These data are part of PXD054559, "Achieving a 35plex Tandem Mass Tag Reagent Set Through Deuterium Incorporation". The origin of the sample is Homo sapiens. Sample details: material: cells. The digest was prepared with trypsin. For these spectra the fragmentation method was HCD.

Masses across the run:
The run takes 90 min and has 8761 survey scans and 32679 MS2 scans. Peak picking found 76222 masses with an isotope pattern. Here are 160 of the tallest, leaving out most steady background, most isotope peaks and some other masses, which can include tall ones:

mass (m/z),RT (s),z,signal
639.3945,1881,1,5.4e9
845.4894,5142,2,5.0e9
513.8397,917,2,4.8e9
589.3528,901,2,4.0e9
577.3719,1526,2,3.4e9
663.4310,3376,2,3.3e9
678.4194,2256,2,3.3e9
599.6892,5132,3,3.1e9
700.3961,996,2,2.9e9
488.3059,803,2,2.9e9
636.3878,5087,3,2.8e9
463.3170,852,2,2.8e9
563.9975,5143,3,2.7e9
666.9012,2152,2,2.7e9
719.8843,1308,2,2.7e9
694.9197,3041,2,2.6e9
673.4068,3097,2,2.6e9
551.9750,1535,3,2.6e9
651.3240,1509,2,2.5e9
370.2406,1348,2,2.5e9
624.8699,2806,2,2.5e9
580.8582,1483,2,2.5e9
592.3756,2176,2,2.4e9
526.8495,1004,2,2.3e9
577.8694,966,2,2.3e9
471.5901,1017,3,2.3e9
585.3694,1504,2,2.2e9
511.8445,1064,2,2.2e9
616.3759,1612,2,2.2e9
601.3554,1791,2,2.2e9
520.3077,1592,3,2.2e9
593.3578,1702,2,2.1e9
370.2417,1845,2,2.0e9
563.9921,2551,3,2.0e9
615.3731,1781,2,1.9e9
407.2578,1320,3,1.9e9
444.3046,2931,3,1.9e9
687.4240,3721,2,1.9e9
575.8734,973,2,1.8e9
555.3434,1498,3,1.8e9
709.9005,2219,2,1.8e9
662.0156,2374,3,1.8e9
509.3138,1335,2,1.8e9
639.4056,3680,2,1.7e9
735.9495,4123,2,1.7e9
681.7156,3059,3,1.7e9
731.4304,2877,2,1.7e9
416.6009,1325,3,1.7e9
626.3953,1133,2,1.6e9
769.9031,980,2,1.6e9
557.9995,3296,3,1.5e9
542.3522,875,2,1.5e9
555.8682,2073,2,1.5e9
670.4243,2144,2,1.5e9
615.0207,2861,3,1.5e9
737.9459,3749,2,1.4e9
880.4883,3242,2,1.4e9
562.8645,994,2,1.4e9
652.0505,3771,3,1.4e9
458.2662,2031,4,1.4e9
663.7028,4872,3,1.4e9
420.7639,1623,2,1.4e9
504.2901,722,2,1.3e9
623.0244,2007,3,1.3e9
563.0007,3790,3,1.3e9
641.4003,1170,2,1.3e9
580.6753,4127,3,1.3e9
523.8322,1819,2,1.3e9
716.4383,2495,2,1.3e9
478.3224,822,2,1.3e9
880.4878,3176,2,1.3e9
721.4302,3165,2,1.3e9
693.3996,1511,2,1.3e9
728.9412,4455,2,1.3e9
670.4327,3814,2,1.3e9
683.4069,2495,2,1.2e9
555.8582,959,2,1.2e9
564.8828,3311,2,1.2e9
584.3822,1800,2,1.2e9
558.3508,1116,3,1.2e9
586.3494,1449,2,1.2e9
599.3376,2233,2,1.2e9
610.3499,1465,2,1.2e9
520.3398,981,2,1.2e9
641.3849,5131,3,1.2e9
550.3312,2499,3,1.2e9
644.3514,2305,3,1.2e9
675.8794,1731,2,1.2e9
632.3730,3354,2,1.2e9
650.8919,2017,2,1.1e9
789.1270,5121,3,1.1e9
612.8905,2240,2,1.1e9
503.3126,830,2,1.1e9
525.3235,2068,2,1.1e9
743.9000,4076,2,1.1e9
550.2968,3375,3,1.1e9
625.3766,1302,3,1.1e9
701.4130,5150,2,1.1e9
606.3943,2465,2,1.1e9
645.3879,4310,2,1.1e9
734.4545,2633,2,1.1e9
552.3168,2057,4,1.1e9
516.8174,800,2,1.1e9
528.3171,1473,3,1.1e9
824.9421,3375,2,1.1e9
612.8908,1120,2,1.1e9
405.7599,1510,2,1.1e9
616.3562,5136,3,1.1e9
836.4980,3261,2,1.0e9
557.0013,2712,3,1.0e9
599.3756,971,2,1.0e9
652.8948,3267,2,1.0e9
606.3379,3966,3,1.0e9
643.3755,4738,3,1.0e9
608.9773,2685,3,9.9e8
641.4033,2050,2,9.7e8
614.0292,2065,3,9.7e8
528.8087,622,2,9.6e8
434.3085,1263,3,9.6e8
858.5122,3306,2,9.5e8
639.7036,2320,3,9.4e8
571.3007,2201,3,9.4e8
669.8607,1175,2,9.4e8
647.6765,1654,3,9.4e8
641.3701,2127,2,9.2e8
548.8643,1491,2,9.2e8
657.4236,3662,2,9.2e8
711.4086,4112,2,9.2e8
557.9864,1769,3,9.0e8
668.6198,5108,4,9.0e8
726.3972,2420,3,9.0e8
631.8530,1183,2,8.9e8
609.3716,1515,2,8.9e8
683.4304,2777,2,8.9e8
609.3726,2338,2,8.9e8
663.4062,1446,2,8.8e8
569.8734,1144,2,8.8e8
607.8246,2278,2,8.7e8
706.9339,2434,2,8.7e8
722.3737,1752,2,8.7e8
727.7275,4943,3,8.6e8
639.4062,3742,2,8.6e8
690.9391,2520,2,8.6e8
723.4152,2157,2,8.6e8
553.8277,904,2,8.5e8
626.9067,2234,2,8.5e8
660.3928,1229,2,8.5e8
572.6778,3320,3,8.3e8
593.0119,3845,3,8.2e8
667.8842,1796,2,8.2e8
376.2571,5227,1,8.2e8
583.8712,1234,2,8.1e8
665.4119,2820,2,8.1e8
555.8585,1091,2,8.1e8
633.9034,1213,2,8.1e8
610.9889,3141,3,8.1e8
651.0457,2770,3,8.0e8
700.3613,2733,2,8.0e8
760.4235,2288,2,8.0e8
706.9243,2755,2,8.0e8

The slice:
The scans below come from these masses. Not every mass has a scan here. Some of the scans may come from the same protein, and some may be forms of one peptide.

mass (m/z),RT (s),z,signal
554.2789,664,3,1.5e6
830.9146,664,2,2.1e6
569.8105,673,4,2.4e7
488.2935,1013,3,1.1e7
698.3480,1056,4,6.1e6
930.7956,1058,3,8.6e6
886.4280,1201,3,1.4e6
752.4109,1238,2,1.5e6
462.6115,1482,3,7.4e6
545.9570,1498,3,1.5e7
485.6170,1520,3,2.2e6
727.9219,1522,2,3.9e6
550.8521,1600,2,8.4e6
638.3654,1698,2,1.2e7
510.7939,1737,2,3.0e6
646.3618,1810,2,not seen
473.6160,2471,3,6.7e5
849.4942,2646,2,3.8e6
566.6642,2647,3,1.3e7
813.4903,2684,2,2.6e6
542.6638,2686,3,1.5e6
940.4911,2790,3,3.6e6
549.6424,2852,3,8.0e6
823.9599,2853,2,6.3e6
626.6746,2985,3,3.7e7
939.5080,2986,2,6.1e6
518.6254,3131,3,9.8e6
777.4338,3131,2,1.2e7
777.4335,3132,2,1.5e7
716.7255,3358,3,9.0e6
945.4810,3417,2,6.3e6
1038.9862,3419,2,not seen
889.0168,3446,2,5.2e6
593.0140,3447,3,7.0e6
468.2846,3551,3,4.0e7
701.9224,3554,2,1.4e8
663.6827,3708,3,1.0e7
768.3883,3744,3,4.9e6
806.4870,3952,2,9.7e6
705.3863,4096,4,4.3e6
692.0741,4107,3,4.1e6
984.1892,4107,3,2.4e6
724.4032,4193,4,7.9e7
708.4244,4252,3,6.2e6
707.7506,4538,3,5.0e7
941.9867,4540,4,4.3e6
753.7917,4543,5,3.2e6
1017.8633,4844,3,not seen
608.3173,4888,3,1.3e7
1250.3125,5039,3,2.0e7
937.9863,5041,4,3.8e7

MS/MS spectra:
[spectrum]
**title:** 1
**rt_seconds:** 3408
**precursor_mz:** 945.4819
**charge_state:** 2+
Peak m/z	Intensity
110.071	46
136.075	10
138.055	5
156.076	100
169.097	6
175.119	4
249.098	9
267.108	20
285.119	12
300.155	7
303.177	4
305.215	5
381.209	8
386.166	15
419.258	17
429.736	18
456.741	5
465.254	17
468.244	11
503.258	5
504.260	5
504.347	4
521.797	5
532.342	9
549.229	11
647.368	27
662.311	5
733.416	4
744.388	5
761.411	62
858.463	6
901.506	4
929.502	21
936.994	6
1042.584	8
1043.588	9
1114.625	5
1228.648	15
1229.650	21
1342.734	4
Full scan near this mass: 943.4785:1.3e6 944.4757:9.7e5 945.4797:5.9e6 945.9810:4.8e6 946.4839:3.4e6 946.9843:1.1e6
Candidate sequences: {"[+304.2071]-NIDNPALADIYTEH": "secure, 99%"}
Matched peaks: 110.071 H immonium | 136.075 Y immonium | 156.076 y1 | 169.097 int PA | 267.108 y2-H2O | 285.119 y2 | 300.155 int LAD | 305.215 cleaved tag | 386.166 y3 | 419.258 b1 | 468.244 int PALAD | 504.347 a2 | 532.342 b2 | 549.229 y4 | 647.368 b3 | 662.311 y5 | 733.416 a4 | 744.388 b4-NH3 | 761.411 b4 | 858.463 b5 | 901.506 a6 | 929.502 b6 | 1042.584 b7 | 1043.588 b7 13C | 1228.648 b9 | 1229.650 b9 13C

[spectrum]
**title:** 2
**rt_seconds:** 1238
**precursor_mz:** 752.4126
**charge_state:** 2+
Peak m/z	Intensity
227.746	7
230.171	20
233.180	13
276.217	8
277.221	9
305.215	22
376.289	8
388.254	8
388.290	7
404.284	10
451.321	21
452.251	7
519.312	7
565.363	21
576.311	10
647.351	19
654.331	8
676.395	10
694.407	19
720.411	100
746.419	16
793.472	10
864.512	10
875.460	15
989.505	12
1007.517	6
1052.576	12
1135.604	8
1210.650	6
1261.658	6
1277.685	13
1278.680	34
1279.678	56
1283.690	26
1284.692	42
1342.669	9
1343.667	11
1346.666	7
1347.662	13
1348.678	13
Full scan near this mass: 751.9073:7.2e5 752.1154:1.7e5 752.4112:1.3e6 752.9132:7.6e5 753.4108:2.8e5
Candidate sequences: {"[+304.2071]-M[+15.9949]GMAVENK[+304.2071]": "secure, 99%"}
Matched peaks: 305.215 cleaved tag | 451.321 y1 | 452.251 b1 | 565.363 y2 | 576.311 b3-CH4SO | 647.351 b4-CH4SO | 676.395 y3-H2O | 694.407 y3 | 720.411 precursor-CH4SO++ | 746.419 b5-CH4SO | 793.472 y4 | 864.512 y5 | 875.460 b6-CH4SO | 989.505 b7-CH4SO | 1052.576 y7

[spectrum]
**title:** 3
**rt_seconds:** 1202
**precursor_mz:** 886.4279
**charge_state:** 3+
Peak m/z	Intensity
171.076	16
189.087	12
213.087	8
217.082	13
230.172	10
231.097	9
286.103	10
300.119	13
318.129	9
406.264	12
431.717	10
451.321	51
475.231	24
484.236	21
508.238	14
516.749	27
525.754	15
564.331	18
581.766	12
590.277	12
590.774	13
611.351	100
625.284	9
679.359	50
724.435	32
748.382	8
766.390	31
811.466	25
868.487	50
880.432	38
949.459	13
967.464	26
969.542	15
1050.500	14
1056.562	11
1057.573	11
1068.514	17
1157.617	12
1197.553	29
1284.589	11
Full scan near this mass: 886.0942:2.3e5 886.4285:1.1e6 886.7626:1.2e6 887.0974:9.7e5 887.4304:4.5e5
Candidate sequences: {"[+304.2071]-TGTDSNSTESSETSTGSLC[+57.0215]K[+304.2071]": "secure, 99%"}
Matched peaks: 171.076 int ST-H2O | 189.087 int ST | 213.087 int TE-H2O | 217.082 int TD | 231.097 int TE | 300.119 int STE-H2O | 318.129 int STE | 406.264 b1 | 451.321 y1 | 564.331 b3 | 611.351 y2 | 679.359 b4 | 724.435 y3 | 748.382 b5-H2O | 766.390 b5 | 811.466 y4 | 868.487 y5 | 880.432 b6 | 949.459 b7-H2O | 967.464 b7 | 969.542 y6 | 1050.500 b8-H2O | 1056.562 y7 | 1057.573 y7 13C | 1068.514 b8 | 1157.617 y8 | 1197.553 b9 | 1284.589 b10

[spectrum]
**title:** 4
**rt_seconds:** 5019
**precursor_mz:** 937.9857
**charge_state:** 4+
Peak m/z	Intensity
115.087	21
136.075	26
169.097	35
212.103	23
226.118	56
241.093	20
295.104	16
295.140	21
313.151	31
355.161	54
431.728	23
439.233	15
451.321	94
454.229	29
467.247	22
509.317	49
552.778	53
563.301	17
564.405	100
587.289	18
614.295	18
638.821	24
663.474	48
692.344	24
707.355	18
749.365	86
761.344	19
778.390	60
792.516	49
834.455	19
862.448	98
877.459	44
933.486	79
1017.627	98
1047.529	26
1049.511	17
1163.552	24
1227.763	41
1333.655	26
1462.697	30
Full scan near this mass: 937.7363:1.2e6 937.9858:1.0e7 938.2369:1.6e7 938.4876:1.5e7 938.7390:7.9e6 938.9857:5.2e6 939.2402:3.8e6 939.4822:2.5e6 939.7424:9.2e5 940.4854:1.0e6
Candidate sequences: {"[+304.2071]-EEEGLANGSAAEPAMPNTYGVEPLPQEVLK[+304.2071]": "probable, 90%"}
Matched peaks: 136.075 Y immonium | 169.097 int PA | 212.103 int PN | 226.118 int PQ | 295.140 int PNT-H2O | 313.151 int PNT | 355.161 int PQE | 451.321 y1 | 454.229 int PQEV | 509.317 y6++ | 563.301 b2 | 564.405 y2 | 663.474 y3 | 692.344 b3 | 749.365 b4 | 792.516 y4 | 834.455 a5 | 862.448 b5 | 933.486 b6 | 1017.627 y6 | 1047.529 b7 | 1227.763 y8 | 1333.655 b11 | 1462.697 b12

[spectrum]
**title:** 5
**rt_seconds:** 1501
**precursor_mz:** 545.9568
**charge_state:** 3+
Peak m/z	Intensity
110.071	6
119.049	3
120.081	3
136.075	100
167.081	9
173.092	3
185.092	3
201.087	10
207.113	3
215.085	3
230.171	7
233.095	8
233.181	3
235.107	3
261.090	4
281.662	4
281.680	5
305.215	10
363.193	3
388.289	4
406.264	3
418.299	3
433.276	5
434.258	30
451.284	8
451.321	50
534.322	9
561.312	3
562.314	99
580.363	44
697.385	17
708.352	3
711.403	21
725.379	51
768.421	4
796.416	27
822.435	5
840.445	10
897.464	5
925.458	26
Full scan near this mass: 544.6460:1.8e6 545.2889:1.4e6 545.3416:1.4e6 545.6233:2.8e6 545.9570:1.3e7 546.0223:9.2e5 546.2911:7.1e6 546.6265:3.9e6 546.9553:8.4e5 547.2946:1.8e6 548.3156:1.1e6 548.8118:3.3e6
Candidate sequences: {"[+304.2071]-EQYAEMEK[+304.2071]": "secure, 99%"}
Matched peaks: 136.075 Y immonium | 173.092 int AE-CO | 201.087 int AE | 207.113 int YA-CO | 233.095 int EM-CO | 235.107 int YA | 261.090 int EM | 281.680 y2-H2O++ | 305.215 cleaved tag | 406.264 a1 | 434.258 b1 | 451.321 y1 | 534.322 a2 | 562.314 b2 | 580.363 y2 | 697.385 a3 | 708.352 b3-NH3 | 711.403 y3 | 725.379 b3 | 768.421 a4 | 796.416 b4 | 822.435 y4-H2O | 840.445 y4 | 897.464 a5 | 925.458 b5

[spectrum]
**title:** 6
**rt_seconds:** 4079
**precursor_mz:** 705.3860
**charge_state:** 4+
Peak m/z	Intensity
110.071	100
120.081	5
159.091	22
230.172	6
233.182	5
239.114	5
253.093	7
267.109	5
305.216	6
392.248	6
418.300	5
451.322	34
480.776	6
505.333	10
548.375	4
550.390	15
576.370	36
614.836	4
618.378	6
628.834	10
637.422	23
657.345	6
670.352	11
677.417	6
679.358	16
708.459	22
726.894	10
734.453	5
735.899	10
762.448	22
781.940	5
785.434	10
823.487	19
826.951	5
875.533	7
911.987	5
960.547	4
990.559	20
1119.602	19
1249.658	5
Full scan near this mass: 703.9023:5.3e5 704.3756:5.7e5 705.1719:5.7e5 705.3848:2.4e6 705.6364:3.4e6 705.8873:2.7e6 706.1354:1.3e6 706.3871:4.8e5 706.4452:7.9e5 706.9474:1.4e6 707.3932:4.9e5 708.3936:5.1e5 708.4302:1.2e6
Candidate sequences: {"[+304.2071]-SLAWLDEHTLVTTSHDASVK[+304.2071]": "secure, 99%"}
Matched peaks: 110.071 H immonium | 159.091 W immonium | 239.114 int HT | 253.093 int HD | 267.109 int EH | 305.216 cleaved tag | 392.248 b1 | 451.322 y1 | 480.776 y6++ | 505.333 b2 | 548.375 a3 | 550.390 y2 | 576.370 b3 | 628.834 b8++ | 637.422 y3 | 670.352 b9-H2O++ | 679.358 b9++ | 708.459 y4 | 726.894 b10-H2O++ | 734.453 a4 | 735.899 b10++ | 762.448 b4 | 781.940 y12++ | 785.434 b11++ | 823.487 y5 | 826.951 b12-H2O++ | 875.533 b5 | 960.547 y6 | 990.559 b6 | 1119.602 b7

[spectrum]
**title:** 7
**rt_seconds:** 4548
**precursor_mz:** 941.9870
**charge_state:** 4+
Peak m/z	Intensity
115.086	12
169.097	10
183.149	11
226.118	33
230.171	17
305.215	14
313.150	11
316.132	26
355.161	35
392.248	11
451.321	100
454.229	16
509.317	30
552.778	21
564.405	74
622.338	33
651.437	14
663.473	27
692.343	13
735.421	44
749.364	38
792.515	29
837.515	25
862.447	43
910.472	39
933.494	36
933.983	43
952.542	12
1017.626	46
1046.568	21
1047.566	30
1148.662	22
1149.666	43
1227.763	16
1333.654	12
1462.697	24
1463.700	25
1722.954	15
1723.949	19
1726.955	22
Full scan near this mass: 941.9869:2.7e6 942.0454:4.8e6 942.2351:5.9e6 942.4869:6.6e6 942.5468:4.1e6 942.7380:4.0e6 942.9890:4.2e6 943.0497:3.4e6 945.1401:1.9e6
Against scan 4, this peptide measures about 16.01 Da heavier. Recurring here: that scan's b12, y1, y2, y3, y4, y6, y6++ and y8.
Candidate sequences: {"[+304.2071]-EEEGLANGSAAEPAM[+15.9949]PNTYGVEPLPQEVLK[+304.2071]": "probable, 90%"}
Matched peaks: 169.097 int PA | 226.118 int PQ | 305.215 cleaved tag | 313.150 int PNT | 316.132 int PAM[+15.9949] | 355.161 int PQE | 451.321 y1 | 454.229 int PQEV | 509.317 y6++ | 564.405 y2 | 663.473 y3 | 692.343 b3 | 749.364 b4 | 792.515 y4 | 862.447 b5 | 1017.626 y6 | 1227.763 y8 | 1333.654 b11 | 1462.697 b12 | 1463.700 b12 13C

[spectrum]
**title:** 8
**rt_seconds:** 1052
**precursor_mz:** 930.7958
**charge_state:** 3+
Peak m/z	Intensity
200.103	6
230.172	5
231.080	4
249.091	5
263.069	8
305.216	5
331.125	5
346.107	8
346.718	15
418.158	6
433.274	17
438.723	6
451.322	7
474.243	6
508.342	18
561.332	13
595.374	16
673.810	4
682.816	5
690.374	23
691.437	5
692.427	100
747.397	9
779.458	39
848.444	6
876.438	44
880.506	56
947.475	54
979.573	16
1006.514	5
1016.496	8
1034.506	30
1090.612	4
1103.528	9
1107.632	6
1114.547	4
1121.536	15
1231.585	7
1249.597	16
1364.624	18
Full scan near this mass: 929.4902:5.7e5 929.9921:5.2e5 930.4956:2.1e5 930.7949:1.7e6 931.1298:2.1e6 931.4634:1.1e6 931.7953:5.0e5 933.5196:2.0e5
Candidate sequences: {"[+304.2071]-QQEGEASSQDM[+15.9949]TAQVTSPSGK[+304.2071]": "secure, 99%"}
Matched peaks: 200.103 int AQ | 231.080 int M[+15.9949]T-H2O | 249.091 int M[+15.9949]T | 263.069 int DM[+15.9949] | 305.216 cleaved tag | 331.125 int SQD | 346.718 y4++ | 418.158 int SSQD | 433.274 b1 | 451.322 y1 | 508.342 y2 | 561.332 b2 | 595.374 y3 | 690.374 b3 | 692.427 y4 | 747.397 b4 | 779.458 y5 | 848.444 a5 | 876.438 b5 | 880.506 y6 | 947.475 b6 | 979.573 y7 | 1006.514 a7 | 1016.496 b7-H2O | 1034.506 b7 | 1090.612 y8-NH3 | 1103.528 b8-H2O | 1107.632 y8 | 1121.536 b8 | 1231.585 b9-H2O | 1249.597 b9 | 1364.624 b10

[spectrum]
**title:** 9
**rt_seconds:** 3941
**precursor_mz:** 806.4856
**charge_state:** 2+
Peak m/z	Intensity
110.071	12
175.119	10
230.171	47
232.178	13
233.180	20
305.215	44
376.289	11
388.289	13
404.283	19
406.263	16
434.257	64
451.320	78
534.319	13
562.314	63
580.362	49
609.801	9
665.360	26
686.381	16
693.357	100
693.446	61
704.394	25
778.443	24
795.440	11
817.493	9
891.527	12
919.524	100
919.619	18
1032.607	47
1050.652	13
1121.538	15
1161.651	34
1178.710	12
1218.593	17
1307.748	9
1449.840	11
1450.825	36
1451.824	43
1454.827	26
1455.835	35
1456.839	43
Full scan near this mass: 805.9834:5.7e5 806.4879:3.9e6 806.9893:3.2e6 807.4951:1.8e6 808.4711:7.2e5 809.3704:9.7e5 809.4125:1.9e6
Candidate sequences: {"[+304.2071]-EQMLLLEK[+304.2071]": "secure, 98%"}
Matched peaks: 305.215 cleaved tag | 406.263 a1 | 434.257 b1 | 451.320 y1 | 534.319 a2 | 562.314 b2 | 580.362 y2 | 665.360 a3 | 693.357 b3 | 693.446 y3 | 891.527 a5 | 919.524 b5 | 919.619 y5 | 1032.607 b6 | 1050.652 y6 | 1161.651 b7 | 1178.710 y7

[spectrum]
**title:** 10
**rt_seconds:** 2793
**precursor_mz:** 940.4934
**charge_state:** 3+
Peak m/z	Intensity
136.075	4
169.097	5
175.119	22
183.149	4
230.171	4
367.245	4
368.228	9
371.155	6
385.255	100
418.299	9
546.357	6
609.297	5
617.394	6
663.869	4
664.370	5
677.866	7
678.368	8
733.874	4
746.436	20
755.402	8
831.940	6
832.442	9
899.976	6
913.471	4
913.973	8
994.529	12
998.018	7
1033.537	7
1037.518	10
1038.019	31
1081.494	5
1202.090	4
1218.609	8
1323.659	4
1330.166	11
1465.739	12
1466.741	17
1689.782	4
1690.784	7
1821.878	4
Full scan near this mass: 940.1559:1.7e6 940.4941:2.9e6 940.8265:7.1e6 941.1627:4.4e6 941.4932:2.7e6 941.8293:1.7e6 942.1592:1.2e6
Candidate sequences: {"[+304.2071]-LQAEPRPEEPPNYPAAPASDPLR": "probable, 90%"}
Matched peaks: 136.075 Y immonium | 169.097 int PA | 175.119 y1 | 367.245 y3-H2O | 368.228 y3-NH3 | 371.155 int PASD | 385.255 y3 | 418.299 b1 | 546.357 b2 | 609.297 int PRPEE | 617.394 b3 | 677.866 b9++ | 678.368 b9++ 13C | 746.436 b4 | 755.402 y7 | 831.940 b12++ | 832.442 b12++ 13C | 913.471 b13++ | 913.973 b13++ 13C | 994.529 y10 | 1037.518 y19++ | 1465.739 y14 | 1466.741 y14 13C

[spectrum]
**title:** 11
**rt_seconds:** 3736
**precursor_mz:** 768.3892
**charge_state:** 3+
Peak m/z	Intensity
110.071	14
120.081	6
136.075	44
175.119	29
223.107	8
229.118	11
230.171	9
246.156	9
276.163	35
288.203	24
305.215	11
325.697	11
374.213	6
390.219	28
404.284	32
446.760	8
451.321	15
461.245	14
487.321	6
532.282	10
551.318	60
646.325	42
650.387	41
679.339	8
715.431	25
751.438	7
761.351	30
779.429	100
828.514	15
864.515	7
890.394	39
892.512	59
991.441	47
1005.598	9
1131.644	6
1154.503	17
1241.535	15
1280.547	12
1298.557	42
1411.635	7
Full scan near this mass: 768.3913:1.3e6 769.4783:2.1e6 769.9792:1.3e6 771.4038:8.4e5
Candidate sequences: {"[+304.2071]-VM[+15.9949]VELLGSYTEDNASQAR": "secure, 99%"}
Matched peaks: 136.075 Y immonium | 175.119 y1 | 229.118 int VE | 246.156 y2 | 305.215 cleaved tag | 374.213 y3 | 404.284 b1 | 461.245 y4 | 487.321 b2-CH4SO | 532.282 y5 | 551.318 b2 | 646.325 y6 | 650.387 b3 | 715.431 b4-CH4SO | 761.351 y7 | 779.429 b4 | 828.514 b5-CH4SO | 864.515 a5 | 890.394 y8 | 892.512 b5 | 991.441 y9 | 1005.598 b6 | 1131.644 b8-H2O | 1154.503 y10 | 1241.535 y11 | 1280.547 y12-H2O | 1298.557 y12 | 1411.635 y13

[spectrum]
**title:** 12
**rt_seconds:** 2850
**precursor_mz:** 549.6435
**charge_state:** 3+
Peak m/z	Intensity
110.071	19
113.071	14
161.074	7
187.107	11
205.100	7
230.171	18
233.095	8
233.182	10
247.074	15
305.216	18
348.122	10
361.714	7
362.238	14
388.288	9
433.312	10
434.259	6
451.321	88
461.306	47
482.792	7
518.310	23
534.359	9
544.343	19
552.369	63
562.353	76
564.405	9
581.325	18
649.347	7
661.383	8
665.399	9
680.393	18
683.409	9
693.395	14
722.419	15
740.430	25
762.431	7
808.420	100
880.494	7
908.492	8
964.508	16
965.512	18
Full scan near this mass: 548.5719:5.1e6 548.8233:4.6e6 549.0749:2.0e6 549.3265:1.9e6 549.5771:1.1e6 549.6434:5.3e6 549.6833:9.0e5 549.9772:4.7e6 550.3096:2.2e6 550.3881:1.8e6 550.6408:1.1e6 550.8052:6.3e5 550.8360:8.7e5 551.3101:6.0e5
Candidate sequences: {"[+304.2071]-GVTMDVGMTK[+304.2071]": "secure, 99%"}
Matched peaks: 205.100 int TM-CO | 233.095 int TM | 247.074 int MD | 305.216 cleaved tag | 348.122 int TMD | 361.714 y4-H2O++ | 362.238 b1 | 433.312 a2 | 451.321 y1 | 461.306 b2 | 534.359 a3 | 544.343 b3-H2O | 552.369 y2 | 562.353 b3 | 665.399 y3-H2O | 683.409 y3 | 693.395 b4 | 722.419 y4-H2O | 740.430 y4 | 808.420 b5 | 964.508 b7 | 965.512 b7 13C

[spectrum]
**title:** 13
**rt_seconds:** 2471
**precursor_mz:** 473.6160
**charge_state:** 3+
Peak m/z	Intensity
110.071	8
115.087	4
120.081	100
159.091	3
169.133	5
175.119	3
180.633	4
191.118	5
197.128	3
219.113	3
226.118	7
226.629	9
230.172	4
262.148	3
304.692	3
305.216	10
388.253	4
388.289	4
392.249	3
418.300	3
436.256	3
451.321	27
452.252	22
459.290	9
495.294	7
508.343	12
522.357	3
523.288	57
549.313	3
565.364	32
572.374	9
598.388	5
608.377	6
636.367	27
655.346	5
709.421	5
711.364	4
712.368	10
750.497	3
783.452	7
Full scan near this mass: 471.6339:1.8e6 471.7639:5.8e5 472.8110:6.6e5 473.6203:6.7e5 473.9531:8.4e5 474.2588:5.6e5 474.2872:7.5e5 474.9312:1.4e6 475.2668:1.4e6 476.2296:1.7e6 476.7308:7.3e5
Candidate sequences: {"[+304.2071]-M[+15.9949]ALFAGGK[+304.2071]": "secure, 99%"}
Matched peaks: 120.081 F immonium | 191.118 int FA-CO | 219.113 int FA | 305.216 cleaved tag | 451.321 y1 | 452.252 b1 | 459.290 b2-CH4SO | 495.294 a2 | 508.343 y2 | 523.288 b2 | 565.364 y3 | 572.374 b3-CH4SO | 608.377 a3 | 636.367 b3

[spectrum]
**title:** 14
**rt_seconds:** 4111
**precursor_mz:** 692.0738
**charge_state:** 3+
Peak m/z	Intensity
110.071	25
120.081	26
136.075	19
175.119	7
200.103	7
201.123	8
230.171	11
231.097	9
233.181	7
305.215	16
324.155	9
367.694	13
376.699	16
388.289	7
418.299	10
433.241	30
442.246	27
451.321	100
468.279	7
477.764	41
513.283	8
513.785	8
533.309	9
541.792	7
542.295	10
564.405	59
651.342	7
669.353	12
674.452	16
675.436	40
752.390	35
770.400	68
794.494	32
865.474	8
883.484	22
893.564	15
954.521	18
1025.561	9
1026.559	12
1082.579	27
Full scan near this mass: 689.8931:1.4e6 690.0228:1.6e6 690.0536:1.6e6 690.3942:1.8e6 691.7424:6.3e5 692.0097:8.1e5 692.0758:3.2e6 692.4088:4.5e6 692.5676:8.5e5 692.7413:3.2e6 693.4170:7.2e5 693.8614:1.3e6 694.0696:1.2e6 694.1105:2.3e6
Candidate sequences: {"[+304.2071]-YGGSTIAAGVVTEIK[+304.2071]": "secure, 99%"}
Matched peaks: 136.075 Y immonium | 200.103 int AAG | 201.123 int VT | 231.097 int TE | 305.215 cleaved tag | 451.321 y1 | 468.279 b1 | 564.405 y2 | 651.342 b4-H2O | 669.353 b4 | 675.436 y3-H2O | 752.390 b5-H2O | 770.400 b5 | 794.494 y4 | 865.474 b6-H2O | 883.484 b6 | 893.564 y5 | 954.521 b7 | 1025.561 b8 | 1082.579 b9

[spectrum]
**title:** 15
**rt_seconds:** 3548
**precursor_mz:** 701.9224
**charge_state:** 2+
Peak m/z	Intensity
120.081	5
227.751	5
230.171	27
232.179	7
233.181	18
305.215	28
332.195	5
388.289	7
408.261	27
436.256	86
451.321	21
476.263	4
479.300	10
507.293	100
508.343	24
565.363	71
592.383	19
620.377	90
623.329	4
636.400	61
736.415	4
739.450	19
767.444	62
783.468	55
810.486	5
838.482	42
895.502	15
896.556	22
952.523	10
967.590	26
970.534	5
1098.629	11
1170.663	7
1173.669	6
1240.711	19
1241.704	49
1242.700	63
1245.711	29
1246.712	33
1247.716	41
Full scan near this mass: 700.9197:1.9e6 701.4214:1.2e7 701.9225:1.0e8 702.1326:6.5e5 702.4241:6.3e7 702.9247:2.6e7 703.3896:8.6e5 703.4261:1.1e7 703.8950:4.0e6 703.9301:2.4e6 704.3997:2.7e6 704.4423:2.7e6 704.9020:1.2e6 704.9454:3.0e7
Relative to scan 13, this peptide measures about 16.00 Da lighter. Shared peaks include scan 13's y1, y2 and y3. Shifted by that mass: scan 13's b1 to 436.256, b2 to 507.293, b3 to 620.377.
Candidate sequences: {"[+304.2071]-MALFAGGK[+304.2071]": "secure, 99%"}
Matched peaks: 120.081 F immonium | 305.215 cleaved tag | 332.195 int ALF | 408.261 a1 | 436.256 b1 | 451.321 y1 | 479.300 a2 | 507.293 b2 | 508.343 y2 | 565.363 y3 | 592.383 a3 | 620.377 b3 | 636.400 y4 | 739.450 a4 | 767.444 b4 | 783.468 y5 | 810.486 a5 | 838.482 b5 | 895.502 b6 | 896.556 y6 | 952.523 b7 | 967.590 y7

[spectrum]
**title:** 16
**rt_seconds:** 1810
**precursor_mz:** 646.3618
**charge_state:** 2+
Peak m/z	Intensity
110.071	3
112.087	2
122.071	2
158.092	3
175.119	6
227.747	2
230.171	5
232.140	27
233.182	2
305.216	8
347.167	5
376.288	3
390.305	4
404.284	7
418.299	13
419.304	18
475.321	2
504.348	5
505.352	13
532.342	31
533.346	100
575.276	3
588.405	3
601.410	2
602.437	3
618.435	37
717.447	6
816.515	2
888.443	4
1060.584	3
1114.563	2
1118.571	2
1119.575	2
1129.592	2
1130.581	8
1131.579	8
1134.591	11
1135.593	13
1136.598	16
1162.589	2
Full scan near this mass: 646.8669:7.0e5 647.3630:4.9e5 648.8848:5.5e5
Candidate sequences: {"[+304.2071]-VALEVEDGR": "secure, 99%"}
Matched peaks: 112.087 R-NH3 immonium | 158.092 y1-NH3 | 175.119 y1 | 232.140 y2 | 305.216 cleaved tag | 347.167 y3 | 376.288 a1 | 404.284 b1 | 475.321 b2 | 575.276 y5 | 588.405 b3 | 717.447 b4 | 816.515 b5 | 888.443 y8 | 1060.584 b7

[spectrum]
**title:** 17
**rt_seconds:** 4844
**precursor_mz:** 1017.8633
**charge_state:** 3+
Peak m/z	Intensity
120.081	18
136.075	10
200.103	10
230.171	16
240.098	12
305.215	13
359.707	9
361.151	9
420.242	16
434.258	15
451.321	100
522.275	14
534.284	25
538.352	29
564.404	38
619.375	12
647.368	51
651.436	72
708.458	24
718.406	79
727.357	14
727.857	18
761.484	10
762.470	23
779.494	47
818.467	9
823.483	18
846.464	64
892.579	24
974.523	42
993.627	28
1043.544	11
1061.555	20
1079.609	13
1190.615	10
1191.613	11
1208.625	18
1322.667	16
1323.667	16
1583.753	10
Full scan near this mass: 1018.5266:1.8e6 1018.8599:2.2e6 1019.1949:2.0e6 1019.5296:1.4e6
Candidate sequences: {"[+304.2071]-DNLAQQSFNMEQANYTIQSLK[+304.2071]": "secure, 99%"}
Matched peaks: 120.081 F immonium | 136.075 Y immonium | 200.103 int AQ | 305.215 cleaved tag | 420.242 b1 | 451.321 y1 | 534.284 b2 | 564.404 y2 | 619.375 a3 | 647.368 b3 | 651.436 y3 | 718.406 b4 | 761.484 y4-H2O | 762.470 y4-NH3 | 779.494 y4 | 818.467 a5 | 846.464 b5 | 892.579 y5 | 974.523 b6 | 993.627 y6 | 1043.544 b7-H2O | 1061.555 b7 | 1190.615 b8-H2O | 1191.613 b8-H2O 13C | 1208.625 b8 | 1322.667 b9 | 1323.667 b9 13C

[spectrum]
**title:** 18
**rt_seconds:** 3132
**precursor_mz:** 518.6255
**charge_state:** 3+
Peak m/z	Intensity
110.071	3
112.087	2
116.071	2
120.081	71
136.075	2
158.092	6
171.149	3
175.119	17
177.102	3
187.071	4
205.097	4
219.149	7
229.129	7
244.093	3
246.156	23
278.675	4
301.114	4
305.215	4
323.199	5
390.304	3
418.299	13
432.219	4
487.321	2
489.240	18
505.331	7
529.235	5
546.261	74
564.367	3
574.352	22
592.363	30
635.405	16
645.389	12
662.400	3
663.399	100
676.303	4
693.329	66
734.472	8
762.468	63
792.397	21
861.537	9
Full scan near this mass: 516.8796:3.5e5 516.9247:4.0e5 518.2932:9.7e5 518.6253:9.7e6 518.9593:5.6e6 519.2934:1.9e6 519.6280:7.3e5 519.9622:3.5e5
Candidate sequences: {"[+304.2071]-LSSAVVFGGGEAR": "secure, 99%"}
Matched peaks: 112.087 R-NH3 immonium | 120.081 F immonium | 158.092 y1-NH3 | 175.119 y1 | 177.102 int FG-CO | 187.071 int GE | 205.097 int FG | 229.129 y2-NH3 | 244.093 int GGE | 246.156 y2 | 301.114 int GGGE | 305.215 cleaved tag | 390.304 a1 | 418.299 b1 | 432.219 y4 | 487.321 b2-H2O | 489.240 y5 | 505.331 b2 | 529.235 y6-NH3 | 546.261 y6 | 564.367 a3 | 574.352 b3-H2O | 592.363 b3 | 635.405 a4 | 645.389 b4-H2O | 663.399 b4 | 676.303 y7-NH3 | 693.329 y7 | 734.472 a5 | 762.468 b5 | 792.397 y8 | 861.537 b6

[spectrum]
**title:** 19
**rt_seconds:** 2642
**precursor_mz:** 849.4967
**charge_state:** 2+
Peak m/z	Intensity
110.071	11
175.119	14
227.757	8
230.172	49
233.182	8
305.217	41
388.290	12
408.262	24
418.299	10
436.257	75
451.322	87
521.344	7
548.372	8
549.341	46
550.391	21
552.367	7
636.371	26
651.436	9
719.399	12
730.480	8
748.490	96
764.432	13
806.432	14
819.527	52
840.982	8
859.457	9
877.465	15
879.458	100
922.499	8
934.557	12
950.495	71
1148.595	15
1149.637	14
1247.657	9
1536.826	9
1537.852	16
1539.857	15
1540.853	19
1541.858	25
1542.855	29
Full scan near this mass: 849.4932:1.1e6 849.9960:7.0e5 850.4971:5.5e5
Candidate sequences: {"[+304.2071]-MLSQDAPTVK[+304.2071]": "probable, 90%"}
Matched peaks: 305.217 cleaved tag | 408.262 a1 | 436.257 b1 | 451.322 y1 | 521.344 a2 | 549.341 b2 | 550.391 y2 | 636.371 b3 | 651.436 y3 | 730.480 y4-H2O | 748.490 y4 | 764.432 b4 | 819.527 y5 | 840.982 precursor-NH3++ | 879.458 b5 | 922.499 a6 | 934.557 y6 | 950.495 b6 | 1148.595 b8 | 1149.637 y8 | 1247.657 b9

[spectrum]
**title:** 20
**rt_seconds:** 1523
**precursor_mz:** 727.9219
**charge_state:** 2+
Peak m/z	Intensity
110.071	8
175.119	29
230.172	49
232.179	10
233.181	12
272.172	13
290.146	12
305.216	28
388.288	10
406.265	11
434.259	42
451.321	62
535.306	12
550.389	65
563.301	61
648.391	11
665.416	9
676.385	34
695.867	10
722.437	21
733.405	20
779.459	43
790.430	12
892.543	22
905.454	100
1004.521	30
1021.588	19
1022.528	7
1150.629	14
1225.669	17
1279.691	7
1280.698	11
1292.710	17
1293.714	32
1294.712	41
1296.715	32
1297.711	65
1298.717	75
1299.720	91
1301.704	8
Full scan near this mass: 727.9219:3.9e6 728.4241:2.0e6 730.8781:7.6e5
Candidate sequences: {"[+304.2071]-EELGGDVK[+304.2071]": "secure, 99%"}
Matched peaks: 305.216 cleaved tag | 406.265 a1 | 434.259 b1 | 451.321 y1 | 535.306 a2 | 550.389 y2 | 563.301 b2 | 648.391 a3 | 665.416 y3 | 676.385 b3 | 722.437 y4 | 733.405 b4 | 779.459 y5 | 790.430 b5 | 892.543 y6 | 905.454 b6 | 1004.521 b7 | 1021.588 y7

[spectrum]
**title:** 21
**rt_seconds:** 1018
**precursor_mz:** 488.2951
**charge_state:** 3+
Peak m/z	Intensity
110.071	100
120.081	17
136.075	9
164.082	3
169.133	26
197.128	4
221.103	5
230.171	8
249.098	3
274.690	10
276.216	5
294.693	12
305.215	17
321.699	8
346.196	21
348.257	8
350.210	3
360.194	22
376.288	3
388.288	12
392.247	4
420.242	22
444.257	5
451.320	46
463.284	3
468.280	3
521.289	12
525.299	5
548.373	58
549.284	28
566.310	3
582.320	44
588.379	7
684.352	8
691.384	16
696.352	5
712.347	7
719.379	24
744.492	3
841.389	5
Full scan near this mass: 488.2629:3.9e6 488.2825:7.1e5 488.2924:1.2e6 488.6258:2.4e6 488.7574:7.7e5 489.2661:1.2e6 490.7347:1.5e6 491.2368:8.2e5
Candidate sequences: {"[+304.2071]-YGGHPVPK[+304.2071]": "secure, 99%"}
Matched peaks: 110.071 H immonium | 136.075 Y immonium | 169.133 int PV-CO | 197.128 int PV | 274.690 y2++ | 305.215 cleaved tag | 360.194 b4++ | 451.320 y1 | 468.280 b1 | 525.299 b2 | 548.373 y2 | 582.320 b3 | 691.384 a4 | 719.379 b4 | 744.492 y4

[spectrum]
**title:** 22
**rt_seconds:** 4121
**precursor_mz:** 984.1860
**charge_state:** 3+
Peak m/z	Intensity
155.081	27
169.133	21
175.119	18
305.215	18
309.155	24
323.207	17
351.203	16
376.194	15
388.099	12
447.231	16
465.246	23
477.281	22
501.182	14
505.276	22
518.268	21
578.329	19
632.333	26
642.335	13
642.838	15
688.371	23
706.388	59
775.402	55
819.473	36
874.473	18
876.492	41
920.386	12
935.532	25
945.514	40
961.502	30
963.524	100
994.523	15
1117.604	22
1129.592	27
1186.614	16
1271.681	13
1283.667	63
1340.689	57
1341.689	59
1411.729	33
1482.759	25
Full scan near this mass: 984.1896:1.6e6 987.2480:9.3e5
Candidate sequences: {"[+304.2071]-C[+57.0215]LQLGSPGPGPVAAGPGPASVSGLAAGSGR at M+1": "secure, 99%"}
Matched peaks: 155.081 int PG | 175.119 y1 | 305.215 cleaved tag | 309.155 int PGPG | 351.203 int PGPV | 376.194 y4 | 447.231 y5 | 465.246 b1 | 505.276 int PGPGPV | 518.268 y6 | 578.329 b2 | 642.335 y15++ | 642.838 y15++ 13C | 688.371 y8 | 706.388 b3 | 775.402 y9 | 819.473 b4 | 874.473 y10 | 876.492 b5 | 935.532 a6 | 945.514 b6-H2O | 961.502 y11 | 963.524 b6 | 1117.604 b8 | 1129.592 y13 | 1186.614 y14 | 1271.681 b10 | 1283.667 y15 | 1340.689 y16 | 1341.689 y16 13C | 1411.729 y17 | 1482.759 y18

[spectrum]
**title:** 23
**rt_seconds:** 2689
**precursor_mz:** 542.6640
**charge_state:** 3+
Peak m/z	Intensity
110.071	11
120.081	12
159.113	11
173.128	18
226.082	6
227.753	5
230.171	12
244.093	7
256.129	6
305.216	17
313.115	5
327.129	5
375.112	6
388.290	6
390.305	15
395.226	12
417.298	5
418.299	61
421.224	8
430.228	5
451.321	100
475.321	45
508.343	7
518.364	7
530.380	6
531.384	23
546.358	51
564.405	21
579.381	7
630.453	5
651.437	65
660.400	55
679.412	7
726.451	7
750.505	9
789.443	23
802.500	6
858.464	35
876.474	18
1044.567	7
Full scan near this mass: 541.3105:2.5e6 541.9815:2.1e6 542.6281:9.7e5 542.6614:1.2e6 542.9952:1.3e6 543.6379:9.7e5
Candidate sequences: {"[+304.2071]-IGANESVSLK[+304.2071]": "secure, 99%"}
Matched peaks: 226.082 int NE-H2O | 244.093 int NE | 305.216 cleaved tag | 390.305 a1 | 418.299 b1 | 451.321 y1 | 475.321 b2 | 518.364 a3 | 546.358 b3 | 564.405 y2 | 651.437 y3 | 660.400 b4 | 750.505 y4 | 789.443 b5 | 858.464 b6-H2O | 876.474 b6 | 1044.567 b8-H2O

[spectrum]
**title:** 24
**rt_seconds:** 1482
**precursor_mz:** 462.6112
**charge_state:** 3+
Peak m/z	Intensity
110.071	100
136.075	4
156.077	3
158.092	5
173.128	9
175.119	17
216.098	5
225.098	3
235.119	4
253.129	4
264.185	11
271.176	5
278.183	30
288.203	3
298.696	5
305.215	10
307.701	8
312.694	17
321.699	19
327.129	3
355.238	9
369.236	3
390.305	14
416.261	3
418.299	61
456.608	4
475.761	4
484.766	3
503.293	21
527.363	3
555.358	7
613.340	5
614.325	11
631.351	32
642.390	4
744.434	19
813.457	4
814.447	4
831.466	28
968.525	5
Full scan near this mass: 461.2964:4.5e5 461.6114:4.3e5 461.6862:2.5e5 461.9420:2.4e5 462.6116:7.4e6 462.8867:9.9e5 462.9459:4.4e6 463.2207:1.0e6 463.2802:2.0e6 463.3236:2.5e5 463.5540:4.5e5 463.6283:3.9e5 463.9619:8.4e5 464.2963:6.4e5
Candidate sequences: {"[+304.2071]-LHSLQSQLR": "secure, 99%"}
Matched peaks: 110.071 H immonium | 158.092 y1-NH3 | 175.119 y1 | 216.098 int QS | 225.098 int HS | 271.176 y2-NH3 | 278.183 b2++ | 288.203 y2 | 305.215 cleaved tag | 312.694 b3-H2O++ | 321.699 b3++ | 369.236 b4-H2O++ | 390.305 a1 | 416.261 y3 | 418.299 b1 | 456.608 precursor-H2O+++ | 475.761 y8-H2O++ | 484.766 y8++ | 503.293 y4 | 527.363 a2 | 555.358 b2 | 613.340 y5-H2O | 614.325 y5-NH3 | 631.351 y5 | 642.390 b3 | 744.434 y6 | 813.457 y7-H2O | 814.447 y7-NH3 | 831.466 y7 | 968.525 y8

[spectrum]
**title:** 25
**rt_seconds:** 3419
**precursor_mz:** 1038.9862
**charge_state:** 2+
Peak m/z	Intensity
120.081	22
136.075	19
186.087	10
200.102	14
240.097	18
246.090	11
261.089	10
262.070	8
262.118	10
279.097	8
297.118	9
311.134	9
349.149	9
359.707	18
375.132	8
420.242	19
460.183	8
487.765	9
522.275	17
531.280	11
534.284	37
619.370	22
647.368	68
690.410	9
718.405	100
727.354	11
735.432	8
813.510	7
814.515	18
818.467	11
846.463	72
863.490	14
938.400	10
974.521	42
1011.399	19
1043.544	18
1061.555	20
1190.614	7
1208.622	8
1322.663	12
Against scan 17, the neutral mass is about 974.61 Da lighter. Recurring here: that scan's b2, b3, b4, b5, b6, b7, b8 and b9.
Candidate sequences: {"[+304.2071]-DNLAQQSFNMEQANY": "secure, 99%"}
Matched peaks: 120.081 F immonium | 136.075 Y immonium | 186.087 int AN | 200.102 int AQ | 246.090 int NM | 261.089 int ME | 262.118 int FN | 279.097 y2-NH3 | 349.149 y3-H2O | 375.132 int NME | 420.242 b1 | 460.183 int MEQA | 534.284 b2 | 619.370 a3 | 647.368 b3 | 690.410 a4 | 718.405 b4 | 818.467 a5 | 846.463 b5 | 974.521 b6 | 1043.544 b7-H2O | 1061.555 b7 | 1190.614 b8-H2O | 1208.622 b8 | 1322.663 b9

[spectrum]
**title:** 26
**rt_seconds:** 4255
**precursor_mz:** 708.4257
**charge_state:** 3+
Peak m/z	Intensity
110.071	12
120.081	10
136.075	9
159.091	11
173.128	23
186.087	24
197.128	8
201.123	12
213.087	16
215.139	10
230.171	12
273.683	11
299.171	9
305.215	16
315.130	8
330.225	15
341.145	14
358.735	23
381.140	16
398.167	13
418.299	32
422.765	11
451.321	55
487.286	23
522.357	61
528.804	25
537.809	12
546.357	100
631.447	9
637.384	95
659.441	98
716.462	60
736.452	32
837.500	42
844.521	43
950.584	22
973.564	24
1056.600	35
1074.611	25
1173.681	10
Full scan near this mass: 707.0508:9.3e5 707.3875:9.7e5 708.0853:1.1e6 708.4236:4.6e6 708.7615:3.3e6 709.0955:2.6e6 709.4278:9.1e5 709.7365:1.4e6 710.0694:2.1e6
Candidate sequences: {"[+304.2071]-IQIGQETVITVDAK[+304.2071]": "secure, 99%"}
Matched peaks: 173.128 int TV-CO | 186.087 int GQ | 197.128 int IT-H2O | 201.123 int TV | 215.139 int IT | 299.171 int QIG | 305.215 cleaved tag | 315.130 int GQE | 418.299 b1 | 451.321 y1 | 522.357 y2 | 546.357 b2 | 631.447 a3 | 637.384 y3 | 659.441 b3 | 716.462 b4 | 736.452 y4 | 837.500 y5 | 844.521 b5 | 950.584 y6 | 973.564 b6 | 1056.600 b7-H2O | 1074.611 b7 | 1173.681 b8

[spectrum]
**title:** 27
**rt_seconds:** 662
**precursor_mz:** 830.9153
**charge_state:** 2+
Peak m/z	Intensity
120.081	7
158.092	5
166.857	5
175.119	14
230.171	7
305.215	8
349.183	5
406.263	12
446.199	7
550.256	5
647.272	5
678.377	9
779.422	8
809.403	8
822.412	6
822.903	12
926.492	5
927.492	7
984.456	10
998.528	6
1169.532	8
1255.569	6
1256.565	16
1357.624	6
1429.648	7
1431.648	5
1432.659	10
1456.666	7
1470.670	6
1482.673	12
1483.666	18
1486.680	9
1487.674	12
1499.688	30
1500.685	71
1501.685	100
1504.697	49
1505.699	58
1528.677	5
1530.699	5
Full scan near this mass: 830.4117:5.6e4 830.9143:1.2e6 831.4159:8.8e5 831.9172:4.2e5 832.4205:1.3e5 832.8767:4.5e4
Candidate sequences: {"[+304.2071]-TSGQTFANSNSSR": "secure, 99%"}
Matched peaks: 120.081 F immonium | 158.092 y1-NH3 | 175.119 y1 | 305.215 cleaved tag | 349.183 y3 | 406.263 b1 | 446.199 y4-NH3 | 550.256 y5 | 647.272 y6-NH3 | 678.377 b4 | 779.422 b5 | 822.412 precursor-NH3++ | 926.492 b6 | 1255.569 y12

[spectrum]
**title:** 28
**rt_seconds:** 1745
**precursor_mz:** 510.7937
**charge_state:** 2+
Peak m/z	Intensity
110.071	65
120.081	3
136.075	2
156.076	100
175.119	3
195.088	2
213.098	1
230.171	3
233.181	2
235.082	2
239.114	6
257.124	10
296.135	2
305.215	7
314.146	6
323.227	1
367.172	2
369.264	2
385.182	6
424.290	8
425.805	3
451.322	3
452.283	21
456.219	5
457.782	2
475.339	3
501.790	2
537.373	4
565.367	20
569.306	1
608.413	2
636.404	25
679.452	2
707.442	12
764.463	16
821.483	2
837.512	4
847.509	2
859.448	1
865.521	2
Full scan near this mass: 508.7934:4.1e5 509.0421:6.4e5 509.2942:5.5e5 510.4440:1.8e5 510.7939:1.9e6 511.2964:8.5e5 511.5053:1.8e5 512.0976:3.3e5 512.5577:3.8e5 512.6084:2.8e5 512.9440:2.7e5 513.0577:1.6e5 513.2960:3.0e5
Candidate sequences: {"[+304.2071]-FLAAGTH": "secure, 99%"}
Matched peaks: 110.071 H immonium | 120.081 F immonium | 156.076 y1 | 239.114 y2-H2O | 257.124 y2 | 296.135 y3-H2O | 305.215 cleaved tag | 314.146 y3 | 367.172 y4-H2O | 385.182 y4 | 424.290 a1 | 452.283 b1 | 456.219 y5 | 501.790 precursor-H2O++ | 537.373 a2 | 565.367 b2 | 569.306 y6 | 608.413 a3 | 636.404 b3 | 707.442 b4 | 764.463 b5

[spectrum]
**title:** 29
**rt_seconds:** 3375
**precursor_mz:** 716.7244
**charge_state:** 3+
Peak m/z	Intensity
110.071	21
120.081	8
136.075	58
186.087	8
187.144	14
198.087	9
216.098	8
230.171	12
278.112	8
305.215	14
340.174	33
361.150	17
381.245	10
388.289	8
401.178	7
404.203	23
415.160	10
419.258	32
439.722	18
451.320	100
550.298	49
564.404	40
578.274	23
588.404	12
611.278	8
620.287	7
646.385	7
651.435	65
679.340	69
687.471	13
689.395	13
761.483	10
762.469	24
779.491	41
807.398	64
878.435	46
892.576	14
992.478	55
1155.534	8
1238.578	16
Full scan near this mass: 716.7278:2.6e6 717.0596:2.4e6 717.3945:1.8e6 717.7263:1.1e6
Against scan 17, the neutral mass is about 903.42 Da lighter. The peaks in common include scan 17's y1, y2, y3, y4 and y5. Shifted by that mass: that scan's b9 to 419.258 (b1 here).
Candidate sequences: {"[+304.2071]-NMEQANYTIQSLK[+304.2071]": "secure, 99%"}
Matched peaks: 136.075 Y immonium | 186.087 int AN | 198.087 int QS-H2O | 216.098 int QS | 278.112 int NY | 305.215 cleaved tag | 381.245 y4-H2O++ | 419.258 b1 | 451.320 y1 | 550.298 b2 | 564.404 y2 | 651.435 y3 | 679.340 b3 | 761.483 y4-H2O | 762.469 y4-NH3 | 779.491 y4 | 807.398 b4 | 878.435 b5 | 892.576 y5 | 992.478 b6 | 1155.534 b7 | 1238.578 b8-H2O

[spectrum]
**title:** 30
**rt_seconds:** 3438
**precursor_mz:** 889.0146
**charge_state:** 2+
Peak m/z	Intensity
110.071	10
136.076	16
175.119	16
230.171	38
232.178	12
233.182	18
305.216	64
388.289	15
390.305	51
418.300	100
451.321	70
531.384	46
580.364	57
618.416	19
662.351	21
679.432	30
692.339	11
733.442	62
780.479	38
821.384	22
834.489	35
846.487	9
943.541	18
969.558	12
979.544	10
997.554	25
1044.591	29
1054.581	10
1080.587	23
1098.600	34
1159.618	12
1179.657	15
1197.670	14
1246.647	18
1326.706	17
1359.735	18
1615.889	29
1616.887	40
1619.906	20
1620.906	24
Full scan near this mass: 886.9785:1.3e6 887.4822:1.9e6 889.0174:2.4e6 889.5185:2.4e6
Candidate sequences: {"[+304.2071]-ILSDTYTVEK[+304.2071]": "secure, 99%"}
Matched peaks: 136.076 Y immonium | 305.216 cleaved tag | 390.305 a1 | 418.300 b1 | 451.321 y1 | 531.384 b2 | 580.364 y2 | 618.416 b3 | 679.432 y3 | 733.442 b4 | 780.479 y4 | 834.489 b5 | 943.541 y5 | 969.558 a6 | 979.544 b6-H2O | 997.554 b6 | 1044.591 y6 | 1080.587 b7-H2O | 1098.600 b7 | 1159.618 y7 | 1179.657 b8-H2O | 1197.670 b8 | 1246.647 y8 | 1326.706 b9 | 1359.735 y9

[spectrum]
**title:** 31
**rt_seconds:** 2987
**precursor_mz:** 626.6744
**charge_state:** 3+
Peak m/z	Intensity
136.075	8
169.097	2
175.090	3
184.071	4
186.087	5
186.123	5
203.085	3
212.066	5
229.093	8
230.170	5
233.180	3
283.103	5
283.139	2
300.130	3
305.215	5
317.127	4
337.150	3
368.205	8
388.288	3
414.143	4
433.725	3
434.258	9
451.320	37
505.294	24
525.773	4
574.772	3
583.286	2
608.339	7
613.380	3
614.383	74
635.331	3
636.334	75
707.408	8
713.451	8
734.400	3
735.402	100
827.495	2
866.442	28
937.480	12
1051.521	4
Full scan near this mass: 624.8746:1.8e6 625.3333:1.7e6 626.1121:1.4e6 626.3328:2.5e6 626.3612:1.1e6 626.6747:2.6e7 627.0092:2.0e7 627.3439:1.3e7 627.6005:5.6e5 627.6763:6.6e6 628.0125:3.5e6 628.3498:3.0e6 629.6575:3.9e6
Candidate sequences: {"[+304.2071]-EAMVMANNVYK[+304.2071]": "secure, 99%"}
Matched peaks: 136.075 Y immonium | 175.090 int AM-CO | 186.087 int AN | 203.085 int AM | 229.093 int NN | 300.130 int ANN | 305.215 cleaved tag | 317.127 int MAN | 434.258 b1 | 451.320 y1 | 505.294 b2 | 608.339 a3 | 614.383 y2 | 636.334 b3 | 707.408 a4 | 713.451 y3 | 735.402 b4 | 827.495 y4 | 866.442 b5 | 937.480 b6 | 1051.521 b7

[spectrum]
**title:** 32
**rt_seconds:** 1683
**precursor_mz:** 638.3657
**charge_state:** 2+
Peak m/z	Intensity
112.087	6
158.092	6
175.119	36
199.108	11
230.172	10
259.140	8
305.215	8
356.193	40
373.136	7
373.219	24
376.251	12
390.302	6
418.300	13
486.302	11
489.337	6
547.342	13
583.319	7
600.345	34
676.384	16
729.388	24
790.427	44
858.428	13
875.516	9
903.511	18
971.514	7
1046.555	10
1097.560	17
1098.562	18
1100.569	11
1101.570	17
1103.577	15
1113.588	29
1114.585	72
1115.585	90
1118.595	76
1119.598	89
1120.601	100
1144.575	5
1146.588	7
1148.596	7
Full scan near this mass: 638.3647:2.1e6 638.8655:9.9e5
Candidate sequences: {"[+304.2071]-LEENLPTR": "secure, 99%"}
Matched peaks: 112.087 R-NH3 immonium | 158.092 y1-NH3 | 175.119 y1 | 259.140 y2-NH3 | 305.215 cleaved tag | 356.193 y3-NH3 | 373.136 int EEN | 373.219 y3 | 390.302 a1 | 418.300 b1 | 486.302 y4 | 547.342 b2 | 583.319 y5-NH3 | 600.345 y5 | 676.384 b3 | 729.388 y6 | 790.427 b4 | 858.428 y7 | 875.516 a5 | 903.511 b5

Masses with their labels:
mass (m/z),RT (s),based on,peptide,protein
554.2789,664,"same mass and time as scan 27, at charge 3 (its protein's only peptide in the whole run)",[+304.2071]-TSGQTFANSNSSR,KIF2C (rests on one peptide)
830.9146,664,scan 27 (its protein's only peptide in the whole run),[+304.2071]-TSGQTFANSNSSR,KIF2C (rests on one peptide)
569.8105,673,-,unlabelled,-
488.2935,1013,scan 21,[+304.2071]-YGGHPVPK[+304.2071],FLNC
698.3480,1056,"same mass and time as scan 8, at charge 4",[+304.2071]-QQEGEASSQDM[+15.9949]TAQVTSPSGK[+304.2071],FLNC
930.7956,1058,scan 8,[+304.2071]-QQEGEASSQDM[+15.9949]TAQVTSPSGK[+304.2071],FLNC
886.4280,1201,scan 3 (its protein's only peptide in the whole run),[+304.2071]-TGTDSNSTESSETSTGSLC[+57.0215]K[+304.2071],FNBP4 (rests on one peptide)
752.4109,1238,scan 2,[+304.2071]-M[+15.9949]GMAVENK[+304.2071],EIF3M
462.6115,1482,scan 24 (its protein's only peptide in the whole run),[+304.2071]-LHSLQSQLR,UNKL (or a close relative) (rests on one peptide)
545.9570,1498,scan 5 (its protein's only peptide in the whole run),[+304.2071]-EQYAEMEK[+304.2071],BLOC1S5 (rests on one peptide)
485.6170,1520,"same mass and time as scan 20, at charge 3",[+304.2071]-EELGGDVK[+304.2071],KDM5C
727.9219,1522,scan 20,[+304.2071]-EELGGDVK[+304.2071],KDM5C
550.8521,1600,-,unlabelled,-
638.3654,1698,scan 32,[+304.2071]-LEENLPTR,C2CD5
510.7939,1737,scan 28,[+304.2071]-FLAAGTH,RPSA (or a close relative)
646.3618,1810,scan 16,[+304.2071]-VALEVEDGR,KDM5C (or a close relative)
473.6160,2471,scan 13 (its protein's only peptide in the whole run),[+304.2071]-M[+15.9949]ALFAGGK[+304.2071],TMED4 (rests on one peptide)
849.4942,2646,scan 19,[+304.2071]-MLSQDAPTVK[+304.2071],NBN
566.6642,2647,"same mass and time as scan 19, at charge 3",[+304.2071]-MLSQDAPTVK[+304.2071],NBN
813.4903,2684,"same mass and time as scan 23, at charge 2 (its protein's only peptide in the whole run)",[+304.2071]-IGANESVSLK[+304.2071],MPI (rests on one peptide)
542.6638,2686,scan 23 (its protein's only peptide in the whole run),[+304.2071]-IGANESVSLK[+304.2071],MPI (rests on one peptide)
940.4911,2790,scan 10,[+304.2071]-LQAEPRPEEPPNYPAAPASDPLR,KDM5C
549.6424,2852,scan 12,[+304.2071]-GVTMDVGMTK[+304.2071],HBS1L
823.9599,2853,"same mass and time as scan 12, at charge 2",[+304.2071]-GVTMDVGMTK[+304.2071],HBS1L
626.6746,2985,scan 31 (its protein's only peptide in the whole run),[+304.2071]-EAMVMANNVYK[+304.2071],ANAPC7 (rests on one peptide)
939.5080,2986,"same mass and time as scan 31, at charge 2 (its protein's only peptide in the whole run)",[+304.2071]-EAMVMANNVYK[+304.2071],ANAPC7 (rests on one peptide)
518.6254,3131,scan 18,[+304.2071]-LSSAVVFGGGEAR,NBN
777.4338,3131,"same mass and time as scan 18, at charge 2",[+304.2071]-LSSAVVFGGGEAR,NBN
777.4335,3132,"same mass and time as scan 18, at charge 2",[+304.2071]-LSSAVVFGGGEAR,NBN
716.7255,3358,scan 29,[+304.2071]-NMEQANYTIQSLK[+304.2071],CHMP5
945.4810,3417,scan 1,[+304.2071]-NIDNPALADIYTEH,WDR1
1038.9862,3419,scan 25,[+304.2071]-DNLAQQSFNMEQANY,CHMP5
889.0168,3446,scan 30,[+304.2071]-ILSDTYTVEK[+304.2071],HAUS4
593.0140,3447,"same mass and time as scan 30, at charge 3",[+304.2071]-ILSDTYTVEK[+304.2071],HAUS4
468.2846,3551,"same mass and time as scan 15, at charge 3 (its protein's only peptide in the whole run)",[+304.2071]-MALFAGGK[+304.2071],TMED4 (rests on one peptide)
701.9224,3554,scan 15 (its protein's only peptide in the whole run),[+304.2071]-MALFAGGK[+304.2071],TMED4 (rests on one peptide)
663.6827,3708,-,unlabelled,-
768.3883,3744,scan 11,[+304.2071]-VM[+15.9949]VELLGSYTEDNASQAR,EIF3M
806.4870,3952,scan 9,[+304.2071]-EQMLLLEK[+304.2071],HAUS4
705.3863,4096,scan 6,[+304.2071]-SLAWLDEHTLVTTSHDASVK[+304.2071],WDR1
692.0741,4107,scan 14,[+304.2071]-YGGSTIAAGVVTEIK[+304.2071],HBS1L
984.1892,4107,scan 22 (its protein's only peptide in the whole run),[+304.2071]-C[+57.0215]LQLGSPGPGPVAAGPGPASVSGLAAGSGR at M+1,KIAA2013 (rests on one peptide)
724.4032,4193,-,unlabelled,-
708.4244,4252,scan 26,[+304.2071]-IQIGQETVITVDAK[+304.2071],FLNC
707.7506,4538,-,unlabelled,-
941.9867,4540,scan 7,[+304.2071]-EEEGLANGSAAEPAM[+15.9949]PNTYGVEPLPQEVLK[+304.2071],MCM2
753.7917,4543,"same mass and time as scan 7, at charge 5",[+304.2071]-EEEGLANGSAAEPAM[+15.9949]PNTYGVEPLPQEVLK[+304.2071],MCM2
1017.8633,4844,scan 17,[+304.2071]-DNLAQQSFNMEQANYTIQSLK[+304.2071],CHMP5
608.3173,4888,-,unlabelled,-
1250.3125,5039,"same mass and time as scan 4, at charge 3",[+304.2071]-EEEGLANGSAAEPAMPNTYGVEPLPQEVLK[+304.2071],MCM2
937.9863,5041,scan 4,[+304.2071]-EEEGLANGSAAEPAMPNTYGVEPLPQEVLK[+304.2071],MCM2

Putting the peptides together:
- Scans 1 and 6: 2 peptides of WD repeat-containing protein 1 (WDR1, O75083). These scans cover residues 44-57 and 581-600 of its 606 residues.
- Scans 2 and 11: 2 peptides of Eukaryotic translation initiation factor 3 subunit M (EIF3M, Q7L2H7). These scans cover residues 184-201 and 283-290 of its 374 residues.
- Scans 8, 21 and 26: 3 peptides of Filamin-C (FLNC, Q14315). These scans cover residues 1230-1237, 1658-1671 and 2240-2260 of its 2725 residues.
- Scans 9 and 30: 2 peptides of HAUS augmin-like complex subunit 4 (HAUS4, Q9H6D7). These scans cover residues 222-229 and 286-295 of its 363 residues.
- Scans 10, 16 and 20: 3 peptides of Lysine-specific demethylase 5C (KDM5C, P41229). These scans cover residues 275-282, 779-787 and 1315-1337 of its 1560 residues. 1 of the peptides could also come from a close relative.
- Scans 12 and 14: 2 peptides of HBS1-like protein (HBS1L, Q9Y450). These scans cover residues 323-332 and 669-683 of its 684 residues.
- Scans 17, 25 and 29: 3 peptides of Charged multivesicular body protein 5 (CHMP5, Q9NZZ3). These scans cover residues 80-100 of its 219 residues.
- Scans 18 and 19: 2 peptides of Nibrin (NBN, O60934). These scans cover residues 238-250 and 395-404 of its 754 residues.